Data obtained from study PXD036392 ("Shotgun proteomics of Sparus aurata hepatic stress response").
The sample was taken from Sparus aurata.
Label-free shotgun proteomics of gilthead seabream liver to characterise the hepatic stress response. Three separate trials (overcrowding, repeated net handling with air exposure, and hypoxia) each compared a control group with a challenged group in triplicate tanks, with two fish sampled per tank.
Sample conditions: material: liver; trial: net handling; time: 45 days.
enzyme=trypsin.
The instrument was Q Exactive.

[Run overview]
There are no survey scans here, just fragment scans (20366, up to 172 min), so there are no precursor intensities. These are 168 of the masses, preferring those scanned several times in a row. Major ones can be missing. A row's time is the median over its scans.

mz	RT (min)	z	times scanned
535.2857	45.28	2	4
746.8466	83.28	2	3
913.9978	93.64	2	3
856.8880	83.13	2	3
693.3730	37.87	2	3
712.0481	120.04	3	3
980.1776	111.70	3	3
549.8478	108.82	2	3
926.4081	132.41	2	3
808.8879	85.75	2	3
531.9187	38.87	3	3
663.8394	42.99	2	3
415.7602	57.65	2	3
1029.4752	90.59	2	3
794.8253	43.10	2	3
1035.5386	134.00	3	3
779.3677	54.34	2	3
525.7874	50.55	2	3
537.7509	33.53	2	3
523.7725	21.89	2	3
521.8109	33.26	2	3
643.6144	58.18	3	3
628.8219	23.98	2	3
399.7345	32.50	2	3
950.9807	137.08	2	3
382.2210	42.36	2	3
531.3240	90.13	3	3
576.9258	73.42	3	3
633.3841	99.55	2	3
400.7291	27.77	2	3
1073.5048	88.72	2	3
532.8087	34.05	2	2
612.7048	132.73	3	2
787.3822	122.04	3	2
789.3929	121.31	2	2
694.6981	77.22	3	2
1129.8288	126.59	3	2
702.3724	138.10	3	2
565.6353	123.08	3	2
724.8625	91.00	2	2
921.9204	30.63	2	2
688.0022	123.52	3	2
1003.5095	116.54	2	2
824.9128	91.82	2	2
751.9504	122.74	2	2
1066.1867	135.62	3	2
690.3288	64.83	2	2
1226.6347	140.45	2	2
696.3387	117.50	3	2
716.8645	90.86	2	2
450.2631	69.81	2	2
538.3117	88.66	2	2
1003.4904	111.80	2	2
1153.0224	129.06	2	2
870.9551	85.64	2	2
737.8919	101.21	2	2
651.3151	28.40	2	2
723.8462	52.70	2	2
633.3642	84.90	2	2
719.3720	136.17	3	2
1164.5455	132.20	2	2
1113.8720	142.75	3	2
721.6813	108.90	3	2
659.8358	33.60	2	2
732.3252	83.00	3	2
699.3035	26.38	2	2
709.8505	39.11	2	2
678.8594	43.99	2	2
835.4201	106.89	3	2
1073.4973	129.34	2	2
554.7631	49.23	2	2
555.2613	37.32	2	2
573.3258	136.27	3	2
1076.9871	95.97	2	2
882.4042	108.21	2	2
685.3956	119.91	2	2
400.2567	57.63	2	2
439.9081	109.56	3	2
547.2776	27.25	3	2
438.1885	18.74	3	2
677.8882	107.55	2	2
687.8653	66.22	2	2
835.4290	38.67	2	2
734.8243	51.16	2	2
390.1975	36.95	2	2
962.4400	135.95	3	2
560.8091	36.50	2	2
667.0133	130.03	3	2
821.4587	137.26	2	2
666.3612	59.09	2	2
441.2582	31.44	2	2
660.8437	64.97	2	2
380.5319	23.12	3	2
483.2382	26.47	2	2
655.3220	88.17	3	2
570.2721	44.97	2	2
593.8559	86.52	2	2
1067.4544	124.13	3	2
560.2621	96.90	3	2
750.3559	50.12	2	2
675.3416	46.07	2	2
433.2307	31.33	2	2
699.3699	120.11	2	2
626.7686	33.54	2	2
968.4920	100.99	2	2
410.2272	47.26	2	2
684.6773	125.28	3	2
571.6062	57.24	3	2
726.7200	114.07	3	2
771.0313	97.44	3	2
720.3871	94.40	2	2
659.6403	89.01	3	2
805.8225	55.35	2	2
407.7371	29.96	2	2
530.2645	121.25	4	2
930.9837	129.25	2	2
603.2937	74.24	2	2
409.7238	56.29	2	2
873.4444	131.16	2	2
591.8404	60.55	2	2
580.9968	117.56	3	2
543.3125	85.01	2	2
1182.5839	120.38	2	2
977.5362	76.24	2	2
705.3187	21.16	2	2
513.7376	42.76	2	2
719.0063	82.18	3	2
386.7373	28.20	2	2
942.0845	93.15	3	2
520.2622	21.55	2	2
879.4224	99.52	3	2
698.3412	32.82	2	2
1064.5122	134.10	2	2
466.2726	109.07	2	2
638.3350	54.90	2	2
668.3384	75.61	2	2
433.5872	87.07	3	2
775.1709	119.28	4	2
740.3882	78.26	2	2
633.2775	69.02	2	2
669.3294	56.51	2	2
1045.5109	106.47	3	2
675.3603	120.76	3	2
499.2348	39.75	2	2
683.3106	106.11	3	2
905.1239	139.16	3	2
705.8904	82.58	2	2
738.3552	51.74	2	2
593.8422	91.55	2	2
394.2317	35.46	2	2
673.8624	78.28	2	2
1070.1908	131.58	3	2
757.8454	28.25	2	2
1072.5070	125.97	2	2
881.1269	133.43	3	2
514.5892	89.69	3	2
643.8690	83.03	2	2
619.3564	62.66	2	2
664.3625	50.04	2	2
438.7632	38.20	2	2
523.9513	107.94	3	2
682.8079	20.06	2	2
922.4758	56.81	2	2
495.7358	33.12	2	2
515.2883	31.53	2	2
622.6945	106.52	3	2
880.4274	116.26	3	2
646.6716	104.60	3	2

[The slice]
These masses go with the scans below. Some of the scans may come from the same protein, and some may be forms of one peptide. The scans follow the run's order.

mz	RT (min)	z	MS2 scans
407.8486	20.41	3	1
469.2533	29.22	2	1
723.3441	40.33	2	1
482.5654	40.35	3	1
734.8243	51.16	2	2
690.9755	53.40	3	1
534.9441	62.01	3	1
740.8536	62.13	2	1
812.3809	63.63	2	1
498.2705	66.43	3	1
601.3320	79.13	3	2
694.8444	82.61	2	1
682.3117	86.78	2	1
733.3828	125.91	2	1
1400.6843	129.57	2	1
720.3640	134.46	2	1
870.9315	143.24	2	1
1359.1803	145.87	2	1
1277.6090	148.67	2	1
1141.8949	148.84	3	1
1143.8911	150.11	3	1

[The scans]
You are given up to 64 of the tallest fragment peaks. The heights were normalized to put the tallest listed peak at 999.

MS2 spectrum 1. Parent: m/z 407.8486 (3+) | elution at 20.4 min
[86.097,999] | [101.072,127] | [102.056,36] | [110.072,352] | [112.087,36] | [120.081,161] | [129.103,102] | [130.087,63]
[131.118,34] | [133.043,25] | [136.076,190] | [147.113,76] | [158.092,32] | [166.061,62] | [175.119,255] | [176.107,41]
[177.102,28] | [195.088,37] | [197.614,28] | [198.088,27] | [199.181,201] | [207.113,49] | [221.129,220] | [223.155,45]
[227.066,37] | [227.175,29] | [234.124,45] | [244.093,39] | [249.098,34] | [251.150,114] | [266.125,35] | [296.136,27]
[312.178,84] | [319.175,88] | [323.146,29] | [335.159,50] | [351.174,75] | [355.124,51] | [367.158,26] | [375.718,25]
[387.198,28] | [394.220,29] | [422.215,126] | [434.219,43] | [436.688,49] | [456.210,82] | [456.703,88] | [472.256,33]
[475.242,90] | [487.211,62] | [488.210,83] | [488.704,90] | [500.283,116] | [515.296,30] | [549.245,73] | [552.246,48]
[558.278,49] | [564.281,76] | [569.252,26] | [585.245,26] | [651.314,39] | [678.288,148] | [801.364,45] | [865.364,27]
Likeliest peptide: TFTGHEDC(+57.02)VR
Estimated confidence: 99%
Protein: Phospholipase A2-activating protein (PLAA, A0A671YXC1)
Fragment annotation: 175.119 (y1+), 434.219 (y3+), 549.245 (y4+), 678.288 (y5+), 436.688 (y7++), 487.211 (y8++), 158.092 (y1-NH3+), 221.129 (a2+), 296.136 (TGH internal), 102.056 (Imm-E), 110.072 (Imm-H), 112.087 (Imm-R-NH3), 120.081 (Imm-F), 133.043 (Imm-C(cam))

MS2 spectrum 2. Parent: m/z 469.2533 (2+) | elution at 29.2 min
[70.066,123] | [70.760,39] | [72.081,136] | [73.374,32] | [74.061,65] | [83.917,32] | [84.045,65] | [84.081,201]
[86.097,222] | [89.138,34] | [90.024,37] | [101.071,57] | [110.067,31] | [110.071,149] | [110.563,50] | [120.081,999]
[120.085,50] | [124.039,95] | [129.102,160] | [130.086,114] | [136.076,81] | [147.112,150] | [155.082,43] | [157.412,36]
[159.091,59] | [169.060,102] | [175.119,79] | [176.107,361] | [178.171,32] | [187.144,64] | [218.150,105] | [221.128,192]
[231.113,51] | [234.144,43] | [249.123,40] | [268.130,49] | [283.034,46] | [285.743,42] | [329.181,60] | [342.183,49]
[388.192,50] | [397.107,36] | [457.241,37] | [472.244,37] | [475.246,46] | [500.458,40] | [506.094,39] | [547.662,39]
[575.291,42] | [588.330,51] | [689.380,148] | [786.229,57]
Likeliest peptide: FTTLQEAK
Estimated confidence: 99%
Protein: Uricase (uox, A0A671YRD6)
Fragment annotation: 147.112 (y1+), 218.150 (y2+), 475.246 (y4+), 588.330 (y5+), 689.380 (y6+), 249.123 (b2+), 129.102 (y1-H2O+), 130.086 (y1-NH3+), 329.181 (y3-H2O+), 457.241 (y4-H2O+), 231.113 (b2-H2O+), 221.128 (a2+), 74.061 (Imm-T), 84.045 (Imm-E-H2O), 84.081 (Imm-K-NH3), 86.097 (Imm-L/I), 101.071 (Imm-Q), 120.081 (Imm-F)

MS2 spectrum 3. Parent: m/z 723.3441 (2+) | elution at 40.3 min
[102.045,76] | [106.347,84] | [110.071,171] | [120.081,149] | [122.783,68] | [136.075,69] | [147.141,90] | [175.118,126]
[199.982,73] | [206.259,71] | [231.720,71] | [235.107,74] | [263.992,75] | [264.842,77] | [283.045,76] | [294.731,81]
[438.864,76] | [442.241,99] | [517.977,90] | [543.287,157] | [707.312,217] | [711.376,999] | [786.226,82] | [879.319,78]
Likeliest peptide: SFFESHPAPAAER
Estimated confidence: 90%
Protein: Aminopeptidase (NPEPPS, A0A671TTU8)
Fragment annotation: 175.118 (y1+), 543.287 (y5+), 711.376 (y7+), 235.107 (b2+), 110.071 (Imm-H), 120.081 (Imm-F)

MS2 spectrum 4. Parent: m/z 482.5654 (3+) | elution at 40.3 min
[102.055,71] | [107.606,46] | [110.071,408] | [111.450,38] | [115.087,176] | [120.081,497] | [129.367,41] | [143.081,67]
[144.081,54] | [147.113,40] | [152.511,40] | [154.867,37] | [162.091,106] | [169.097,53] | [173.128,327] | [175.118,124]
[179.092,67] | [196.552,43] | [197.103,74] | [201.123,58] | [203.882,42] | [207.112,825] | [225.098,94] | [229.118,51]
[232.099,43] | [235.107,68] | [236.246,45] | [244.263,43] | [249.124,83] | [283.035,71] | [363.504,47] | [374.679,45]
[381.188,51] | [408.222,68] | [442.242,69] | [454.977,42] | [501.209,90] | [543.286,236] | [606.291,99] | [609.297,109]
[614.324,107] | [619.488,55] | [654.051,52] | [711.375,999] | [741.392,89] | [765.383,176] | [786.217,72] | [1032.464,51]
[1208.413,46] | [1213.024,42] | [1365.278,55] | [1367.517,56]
Same neutral mass as scan 3, at another charge and at about the same time. Recurring here: scan 3's b2+, y1+, y5+ and y7+.
Likeliest peptide: SFFESHPAPAAER
Estimated confidence: 90%
Protein: Aminopeptidase (NPEPPS, A0A671TTU8)
Fragment annotation: 175.118 (y1+), 543.286 (y5+), 614.324 (y6+), 711.375 (y7+), 606.291 (y11++), 235.107 (b2+), 207.112 (a2+), 115.087 (AA-CO internal), 143.081 (AA internal), 169.097 (PA internal), 197.103 (SH-CO internal), 225.098 (SH internal), 408.222 (PAPAA internal), 501.209 (FESH internal), 102.055 (Imm-E), 110.071 (Imm-H), 120.081 (Imm-F)

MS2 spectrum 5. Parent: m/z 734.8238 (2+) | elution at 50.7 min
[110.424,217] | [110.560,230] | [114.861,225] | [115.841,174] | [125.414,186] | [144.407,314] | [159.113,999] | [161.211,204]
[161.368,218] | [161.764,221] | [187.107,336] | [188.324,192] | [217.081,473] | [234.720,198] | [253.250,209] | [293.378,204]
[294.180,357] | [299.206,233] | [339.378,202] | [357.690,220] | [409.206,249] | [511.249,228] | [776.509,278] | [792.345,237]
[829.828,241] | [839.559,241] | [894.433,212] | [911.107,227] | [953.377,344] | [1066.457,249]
Likeliest peptide: SVSEIEENGDDFK
Estimated confidence: 90%
Protein: Fatty acid-binding protein, liver (FABP1, A0A671V0C2)
Fragment annotation: 294.180 (y2+), 409.206 (y3+), 953.377 (y8+), 1066.457 (y9+), 187.107 (b2+), 159.113 (a2+)

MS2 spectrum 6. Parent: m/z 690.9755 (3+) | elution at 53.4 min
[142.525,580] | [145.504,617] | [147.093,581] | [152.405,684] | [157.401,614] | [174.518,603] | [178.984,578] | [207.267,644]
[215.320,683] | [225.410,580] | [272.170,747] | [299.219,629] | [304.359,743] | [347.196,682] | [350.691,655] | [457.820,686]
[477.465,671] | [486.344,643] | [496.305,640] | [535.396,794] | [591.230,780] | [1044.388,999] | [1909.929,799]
Likeliest peptide: GVELTGVYAHC(+57.02)GNTYNC(+57.02)R
Estimated confidence: 60%
Protein: D-serine dehydratase (zgc:162816, A0A671YLA9), if the peptide is right
Fragment annotation: 1044.388 (y8+), 591.230 (y9++)

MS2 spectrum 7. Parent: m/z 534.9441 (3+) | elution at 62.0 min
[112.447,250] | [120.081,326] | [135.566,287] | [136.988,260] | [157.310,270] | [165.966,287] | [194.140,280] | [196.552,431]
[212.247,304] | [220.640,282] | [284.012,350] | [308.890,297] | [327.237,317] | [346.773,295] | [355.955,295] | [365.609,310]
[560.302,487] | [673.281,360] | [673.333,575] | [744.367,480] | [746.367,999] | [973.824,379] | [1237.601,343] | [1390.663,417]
Likeliest peptide: KMDAINALGEGDLQK
Estimated confidence: 90%
Protein: ST13 Hsp70 interacting protein (st13, A0A671VZD4)
Fragment annotation: 560.302 (y5+), 746.367 (y7+), 673.333 (b6+), 744.367 (b7+)

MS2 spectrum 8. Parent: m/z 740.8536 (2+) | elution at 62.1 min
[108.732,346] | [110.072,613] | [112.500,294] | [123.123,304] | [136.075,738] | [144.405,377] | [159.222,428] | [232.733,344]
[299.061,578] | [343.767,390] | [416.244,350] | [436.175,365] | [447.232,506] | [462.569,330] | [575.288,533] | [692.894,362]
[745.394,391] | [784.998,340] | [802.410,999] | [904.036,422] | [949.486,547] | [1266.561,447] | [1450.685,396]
Likeliest peptide: LTDDSFGGLQASGGR
Estimated confidence: 90%
Protein: Nucleoporin 205 (NUP205, A0A671U7X7)
Fragment annotation: 447.232 (y5+), 575.288 (y6+), 745.394 (y8+), 802.410 (y9+), 949.486 (y10+), 1266.561 (y13+)

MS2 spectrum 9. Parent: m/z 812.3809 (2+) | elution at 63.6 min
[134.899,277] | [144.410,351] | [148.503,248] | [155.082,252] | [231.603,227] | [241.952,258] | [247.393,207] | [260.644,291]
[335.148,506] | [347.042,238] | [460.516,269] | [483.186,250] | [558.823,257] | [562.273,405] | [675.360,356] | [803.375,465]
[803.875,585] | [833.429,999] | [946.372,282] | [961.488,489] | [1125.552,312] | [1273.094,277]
Likeliest peptide: QAGQDYQSALNIC(+57.02)R
Estimated confidence: 90%
Protein: Tetratricopeptide repeat domain 19 (ttc19, A0A671Z4Z1)
Fragment annotation: 335.148 (y2+), 562.273 (y4+), 675.360 (y5+), 833.429 (y7+), 961.488 (y8+), 483.186 (b5-NH3+), 803.375 (precursor-H2O++), 803.875 (precursor-H2O++ 13C)

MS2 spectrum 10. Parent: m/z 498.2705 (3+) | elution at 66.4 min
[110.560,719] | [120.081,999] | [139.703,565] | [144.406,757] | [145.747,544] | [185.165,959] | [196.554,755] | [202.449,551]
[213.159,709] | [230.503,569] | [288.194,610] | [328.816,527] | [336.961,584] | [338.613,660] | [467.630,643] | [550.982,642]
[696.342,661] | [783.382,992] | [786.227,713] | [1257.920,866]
Likeliest peptide: no peptide assigned

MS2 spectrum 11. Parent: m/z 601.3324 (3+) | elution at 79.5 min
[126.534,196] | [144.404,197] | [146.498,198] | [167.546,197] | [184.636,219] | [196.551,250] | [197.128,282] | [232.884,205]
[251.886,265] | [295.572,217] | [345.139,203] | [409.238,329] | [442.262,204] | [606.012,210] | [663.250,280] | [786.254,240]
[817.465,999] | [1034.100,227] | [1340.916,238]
Likeliest peptide: AASDIALTELPPTHPIR
Estimated confidence: 60%
Protein: 14-3-3 protein epsilon (LOC115593449, A0A671W001), if the peptide is right
Fragment annotation: 817.465 (y7+), 409.238 (y7++), 345.139 (b4+)

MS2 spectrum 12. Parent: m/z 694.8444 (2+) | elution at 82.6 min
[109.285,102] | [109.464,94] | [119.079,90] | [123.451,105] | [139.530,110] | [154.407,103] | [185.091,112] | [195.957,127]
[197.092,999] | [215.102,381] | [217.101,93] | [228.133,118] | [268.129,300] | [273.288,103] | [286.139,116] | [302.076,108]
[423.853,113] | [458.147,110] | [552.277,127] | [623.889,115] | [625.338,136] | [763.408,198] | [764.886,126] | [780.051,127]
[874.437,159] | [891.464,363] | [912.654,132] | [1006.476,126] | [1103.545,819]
Likeliest peptide: (+42.01)-ATAPDQNVEFVR
Estimated confidence: 90%
Protein: Uricase (uox, A0A671YRD6)
Fragment annotation: 763.408 (y6+), 891.464 (y7+), 1103.545 (y9+), 552.277 (y9++), 215.102 (b2+), 286.139 (b3+), 874.437 (y7-NH3+), 197.092 (b2-H2O+), 268.129 (b3-H2O+)

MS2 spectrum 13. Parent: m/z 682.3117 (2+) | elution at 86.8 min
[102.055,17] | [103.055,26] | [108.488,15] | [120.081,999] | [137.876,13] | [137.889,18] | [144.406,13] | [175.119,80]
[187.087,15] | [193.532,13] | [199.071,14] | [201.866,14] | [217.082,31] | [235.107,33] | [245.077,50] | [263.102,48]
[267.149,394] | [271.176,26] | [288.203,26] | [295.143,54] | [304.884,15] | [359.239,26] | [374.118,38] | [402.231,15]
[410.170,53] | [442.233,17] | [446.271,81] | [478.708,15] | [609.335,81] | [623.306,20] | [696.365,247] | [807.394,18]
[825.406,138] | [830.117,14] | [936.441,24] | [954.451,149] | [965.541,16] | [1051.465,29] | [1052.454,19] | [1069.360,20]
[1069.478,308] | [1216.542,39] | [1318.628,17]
Likeliest peptide: FFDEESYSALR
Estimated confidence: 99%
Protein: Translocon-associated protein subunit delta (SSR4, A0A671XPW9)
Fragment annotation: 175.119 (y1+), 288.203 (y2+), 359.239 (y3+), 446.271 (y4+), 609.335 (y5+), 696.365 (y6+), 825.406 (y7+), 954.451 (y8+), 1069.478 (y9+), 1216.542 (y10+), 295.143 (b2+), 410.170 (b3+), 271.176 (y2-NH3+), 807.394 (y7-H2O+), 936.441 (y8-H2O+), 1051.465 (y9-H2O+), 1052.454 (y9-NH3+), 267.149 (a2+), 199.071 (ES-H2O internal), 217.082 (ES internal), 235.107 (FD-CO internal), 245.077 (DE internal), 263.102 (FD internal), 374.118 (DEE internal), 102.055 (Imm-E), 120.081 (Imm-F)

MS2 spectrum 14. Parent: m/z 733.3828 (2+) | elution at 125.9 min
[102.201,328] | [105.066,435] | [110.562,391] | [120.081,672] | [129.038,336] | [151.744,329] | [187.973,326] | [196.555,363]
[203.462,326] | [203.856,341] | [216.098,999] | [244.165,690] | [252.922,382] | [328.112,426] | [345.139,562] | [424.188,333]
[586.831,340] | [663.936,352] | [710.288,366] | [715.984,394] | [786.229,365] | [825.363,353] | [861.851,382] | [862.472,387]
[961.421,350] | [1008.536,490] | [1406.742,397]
Likeliest peptide: SQEIFFEVELPK
Estimated confidence: 90%
Protein: Inter-alpha-trypsin inhibitor heavy chain H3 (ITIH3, A0A671VC43)
Fragment annotation: 244.165 (y2+), 1008.536 (y8+), 216.098 (b2+), 345.139 (b3+), 328.112 (b3-NH3+), 424.188 (FFE internal), 120.081 (Imm-F)

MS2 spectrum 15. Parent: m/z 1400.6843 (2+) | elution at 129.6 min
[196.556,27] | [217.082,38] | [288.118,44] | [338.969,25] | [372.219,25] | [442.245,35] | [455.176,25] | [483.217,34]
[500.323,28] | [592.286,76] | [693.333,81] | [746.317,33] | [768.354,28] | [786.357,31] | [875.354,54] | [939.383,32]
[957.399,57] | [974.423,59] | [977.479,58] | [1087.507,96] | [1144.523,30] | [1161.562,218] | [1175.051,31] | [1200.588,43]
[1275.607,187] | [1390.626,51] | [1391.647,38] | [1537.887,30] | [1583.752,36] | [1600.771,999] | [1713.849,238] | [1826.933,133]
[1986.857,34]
Likeliest peptide: MGLSNQDEVLLPLDNPSGNITGTVC(+57.02)R
Estimated confidence: 90%
Protein: Uricase (uox, A0A671YRD6)
Fragment annotation: 592.286 (y5+), 693.333 (y6+), 977.479 (y9+), 1161.562 (y11+), 1275.607 (y12+), 1390.626 (y13+), 1600.771 (y15+), 1713.849 (y16+), 1826.933 (y17+), 746.317 (b7+), 875.354 (b8+), 974.423 (b9+), 1087.507 (b10+), 1200.588 (b11+), 1583.752 (y15-NH3+), 957.399 (b9-NH3+)

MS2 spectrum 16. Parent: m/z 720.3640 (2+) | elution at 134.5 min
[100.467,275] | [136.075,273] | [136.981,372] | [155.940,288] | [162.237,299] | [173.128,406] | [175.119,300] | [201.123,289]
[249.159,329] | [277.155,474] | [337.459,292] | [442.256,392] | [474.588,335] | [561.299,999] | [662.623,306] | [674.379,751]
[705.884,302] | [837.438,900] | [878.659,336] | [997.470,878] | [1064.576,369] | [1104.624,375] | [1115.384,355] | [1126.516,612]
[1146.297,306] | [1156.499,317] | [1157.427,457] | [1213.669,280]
Likeliest peptide: LSIEC(+57.02)YLSALDR
Estimated confidence: 99%
Protein: Hydroxymethylglutaryl-CoA synthase (HMGCS1, A0A671Y689)
Fragment annotation: 175.119 (y1+), 561.299 (y5+), 674.379 (y6+), 837.438 (y7+), 997.470 (y8+), 1126.516 (y9+), 201.123 (b2+), 173.128 (a2+), 249.159 (YL-CO internal), 277.155 (YL internal), 136.075 (Imm-Y)

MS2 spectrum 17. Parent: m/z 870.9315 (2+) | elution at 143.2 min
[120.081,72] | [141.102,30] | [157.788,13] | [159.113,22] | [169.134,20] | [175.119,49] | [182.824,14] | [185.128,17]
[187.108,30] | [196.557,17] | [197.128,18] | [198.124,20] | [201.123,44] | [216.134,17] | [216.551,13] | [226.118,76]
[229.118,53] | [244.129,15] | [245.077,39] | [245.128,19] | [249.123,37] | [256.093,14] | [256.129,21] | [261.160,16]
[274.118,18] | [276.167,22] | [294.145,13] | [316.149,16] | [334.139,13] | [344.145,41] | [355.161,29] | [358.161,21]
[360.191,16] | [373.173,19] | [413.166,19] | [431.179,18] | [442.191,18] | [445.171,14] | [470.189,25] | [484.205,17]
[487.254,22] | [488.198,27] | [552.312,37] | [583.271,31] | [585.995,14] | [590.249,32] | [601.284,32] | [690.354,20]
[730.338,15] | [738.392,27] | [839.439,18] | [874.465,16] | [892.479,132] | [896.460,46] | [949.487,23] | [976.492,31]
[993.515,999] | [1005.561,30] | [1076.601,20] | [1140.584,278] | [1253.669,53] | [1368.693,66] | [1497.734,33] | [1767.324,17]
Likeliest peptide: GSVEDLFPGTWYLTR
Estimated confidence: 99%
Protein: Hydroxymethylglutaryl-CoA synthase (HMGCS1, A0A671Y689)
Fragment annotation: 175.119 (y1+), 276.167 (y2+), 552.312 (y4+), 738.392 (y5+), 839.439 (y6+), 896.460 (y7+), 993.515 (y8+), 1140.584 (y9+), 1253.669 (y10+), 1368.693 (y11+), 1497.734 (y12+), 244.129 (b3+), 373.173 (b4+), 488.198 (b5+), 601.284 (b6+), 976.492 (y8-NH3+), 226.118 (b3-H2O+), 355.161 (b4-H2O+), 470.189 (b5-H2O+), 583.271 (b6-H2O+), 730.338 (b7-H2O+), 216.134 (a3+), 159.113 (SV-CO internal), 187.108 (SV internal), 201.123 (VE-CO internal), 229.118 (VE internal), 245.077 (ED internal), 245.128 (FP internal), 256.129 (PGT internal), 261.160 (LF internal), 316.149 (SVE internal), 344.145 (VED internal), 358.161 (EDL internal), 431.179 (SVED internal), 120.081 (Imm-F)

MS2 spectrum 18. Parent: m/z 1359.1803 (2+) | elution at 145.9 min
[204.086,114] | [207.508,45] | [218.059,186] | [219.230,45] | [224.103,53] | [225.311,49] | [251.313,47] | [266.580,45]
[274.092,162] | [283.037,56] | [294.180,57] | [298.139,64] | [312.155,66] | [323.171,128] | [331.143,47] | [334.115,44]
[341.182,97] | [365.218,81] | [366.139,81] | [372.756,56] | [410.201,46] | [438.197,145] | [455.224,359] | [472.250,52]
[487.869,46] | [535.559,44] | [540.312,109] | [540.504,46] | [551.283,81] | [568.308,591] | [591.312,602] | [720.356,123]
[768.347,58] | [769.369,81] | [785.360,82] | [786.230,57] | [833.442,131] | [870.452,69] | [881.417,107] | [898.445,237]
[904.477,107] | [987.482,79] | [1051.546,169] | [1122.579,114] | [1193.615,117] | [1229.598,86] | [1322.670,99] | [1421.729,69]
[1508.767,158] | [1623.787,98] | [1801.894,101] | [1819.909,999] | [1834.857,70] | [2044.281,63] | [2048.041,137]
Likeliest peptide: GC(+57.02)IPGSVNIPVDSVEAAFALEPEAFK
Estimated confidence: 99%
Protein: Thiosulfate sulfurtransferase like domain containing 1 (tstd1, A0A671WG43)
Fragment annotation: 294.180 (y2+), 365.218 (y3+), 591.312 (y5+), 720.356 (y6+), 833.442 (y7+), 904.477 (y8+), 1051.546 (y9+), 1122.579 (y10+), 1193.615 (y11+), 1322.670 (y12+), 1421.729 (y13+), 1508.767 (y14+), 1623.787 (y15+), 1819.909 (y17+), 218.059 (b2+), 331.143 (b3+), 785.360 (b8+), 898.445 (b9+), 1801.894 (y17-H2O+), 881.417 (b9-NH3+), 870.452 (a9+), 298.139 (PEA internal), 312.155 (PVD internal), 341.182 (PGSV internal), 455.224 (PGSVN internal), 568.308 (PGSVNI internal)

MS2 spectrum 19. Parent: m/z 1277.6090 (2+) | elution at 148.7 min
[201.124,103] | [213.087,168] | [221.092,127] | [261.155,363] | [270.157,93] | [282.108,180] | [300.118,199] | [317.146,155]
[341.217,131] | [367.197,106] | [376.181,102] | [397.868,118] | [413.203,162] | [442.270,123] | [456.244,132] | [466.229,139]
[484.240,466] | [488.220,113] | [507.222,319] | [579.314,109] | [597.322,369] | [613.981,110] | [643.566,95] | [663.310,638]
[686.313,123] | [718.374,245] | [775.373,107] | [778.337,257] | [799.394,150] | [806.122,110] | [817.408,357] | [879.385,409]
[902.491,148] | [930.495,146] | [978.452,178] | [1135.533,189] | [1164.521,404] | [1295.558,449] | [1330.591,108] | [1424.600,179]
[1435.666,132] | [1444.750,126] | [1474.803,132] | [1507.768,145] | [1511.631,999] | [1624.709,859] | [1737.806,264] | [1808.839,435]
Likeliest peptide: YGLPDSLAILSEMGEVTDGVMDNK
Estimated confidence: 99%
Protein: PAT complex subunit CCDC47 (CCDC47, A0A671YGT6)
Fragment annotation: 261.155 (y2+), 376.181 (y3+), 507.222 (y4+), 663.310 (y6+), 778.337 (y7+), 879.385 (y8+), 978.452 (y9+), 1164.521 (y11+), 1295.558 (y12+), 1424.600 (y13+), 1511.631 (y14+), 1624.709 (y15+), 1737.806 (y16+), 1808.839 (y17+), 221.092 (b2+), 817.408 (b8+), 930.495 (b9+), 799.394 (b8-H2O+), 902.491 (a9+), 201.124 (SL internal), 213.087 (PD internal), 282.108 (PDS-H2O internal), 300.118 (PDS internal), 413.203 (LPDS internal), 484.240 (PDSLA internal), 597.322 (PDSLAI internal)

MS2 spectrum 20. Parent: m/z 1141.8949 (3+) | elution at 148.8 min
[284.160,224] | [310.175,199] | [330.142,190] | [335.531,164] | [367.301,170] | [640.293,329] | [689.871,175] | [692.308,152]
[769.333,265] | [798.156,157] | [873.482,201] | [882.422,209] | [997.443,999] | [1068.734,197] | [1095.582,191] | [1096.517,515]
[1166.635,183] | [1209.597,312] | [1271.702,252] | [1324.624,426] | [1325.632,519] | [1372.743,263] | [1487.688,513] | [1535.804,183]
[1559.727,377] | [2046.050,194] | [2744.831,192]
Likeliest peptide: GLDPVSPILHELTYQAMAYDLVDIENDTYK
Estimated confidence: 90%
Protein: Syntaxin binding protein 3 (STXBP3, A0A671TQL4)
Fragment annotation: 310.175 (y2+), 640.293 (y5+), 769.333 (y6+), 882.422 (y7+), 997.443 (y8+), 1096.517 (y9+), 1209.597 (y10+), 1324.624 (y11+), 1487.688 (y12+), 1271.702 (b12+), 1372.743 (b13+), 1535.804 (b14+), 284.160 (PVS internal), 1325.632 (y11+ 13C)

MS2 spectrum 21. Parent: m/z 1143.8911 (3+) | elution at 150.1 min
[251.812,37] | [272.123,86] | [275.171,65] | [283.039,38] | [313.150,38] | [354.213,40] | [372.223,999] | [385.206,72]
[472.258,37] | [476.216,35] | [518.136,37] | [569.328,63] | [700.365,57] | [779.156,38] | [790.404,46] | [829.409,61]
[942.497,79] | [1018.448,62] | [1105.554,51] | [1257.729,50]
Likeliest peptide: DVGIIAMELYFPSQYVDQAELEQFDGVPAGK
Estimated confidence: 90%
Protein: Hydroxymethylglutaryl-CoA synthase (HMGCS1, A0A671Y689)
Fragment annotation: 275.171 (y3+), 372.223 (y4+), 790.404 (y8+), 272.123 (b3+), 385.206 (b4+), 569.328 (b6+), 700.365 (b7+), 829.409 (b8+), 942.497 (b9+), 1105.554 (b10+), 354.213 (y4-H2O+), 313.150 (PSQ internal), 476.216 (PSQY internal)

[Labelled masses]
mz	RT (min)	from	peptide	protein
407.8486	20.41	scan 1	TFTGHEDC(+57.02)VR	PLAA
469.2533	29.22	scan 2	FTTLQEAK	uox
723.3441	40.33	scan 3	SFFESHPAPAAER	NPEPPS
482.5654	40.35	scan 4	SFFESHPAPAAER	NPEPPS
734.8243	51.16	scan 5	SVSEIEENGDDFK	FABP1
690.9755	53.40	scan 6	GVELTGVYAHC(+57.02)GNTYNC(+57.02)R (uncertain)	D-serine dehydratase (A0A671YLA9), if the peptide is right
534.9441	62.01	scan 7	KMDAINALGEGDLQK	st13
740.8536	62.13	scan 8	LTDDSFGGLQASGGR	NUP205
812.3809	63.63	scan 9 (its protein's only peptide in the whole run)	QAGQDYQSALNIC(+57.02)R	ttc19 (rests on one peptide)
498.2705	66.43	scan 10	unknown	-
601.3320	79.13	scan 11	AASDIALTELPPTHPIR (uncertain)	14-3-3 protein epsilon (A0A671W001), if the peptide is right
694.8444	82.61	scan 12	(+42.01)-ATAPDQNVEFVR	uox
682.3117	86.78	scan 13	FFDEESYSALR	SSR4
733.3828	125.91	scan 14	SQEIFFEVELPK	ITIH3
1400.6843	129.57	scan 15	MGLSNQDEVLLPLDNPSGNITGTVC(+57.02)R	uox
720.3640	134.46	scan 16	LSIEC(+57.02)YLSALDR	HMGCS1
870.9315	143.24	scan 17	GSVEDLFPGTWYLTR	HMGCS1
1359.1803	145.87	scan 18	GC(+57.02)IPGSVNIPVDSVEAAFALEPEAFK	tstd1
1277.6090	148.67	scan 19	YGLPDSLAILSEMGEVTDGVMDNK	CCDC47
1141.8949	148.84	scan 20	GLDPVSPILHELTYQAMAYDLVDIENDTYK	STXBP3
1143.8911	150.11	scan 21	DVGIIAMELYFPSQYVDQAELEQFDGVPAGK	HMGCS1

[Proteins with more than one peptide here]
- Scans 2, 12 and 15: 3 peptides of Uricase (uox, A0A671YRD6). These scans cover residues 2-13, 173-180 and 268-293 of its 299 residues.
- Scans 16, 17 and 21: 3 peptides of Hydroxymethylglutaryl-CoA synthase (HMGCS1, A0A671Y689). These scans cover residues 16-46, 220-231 and 444-458 of its 515 residues.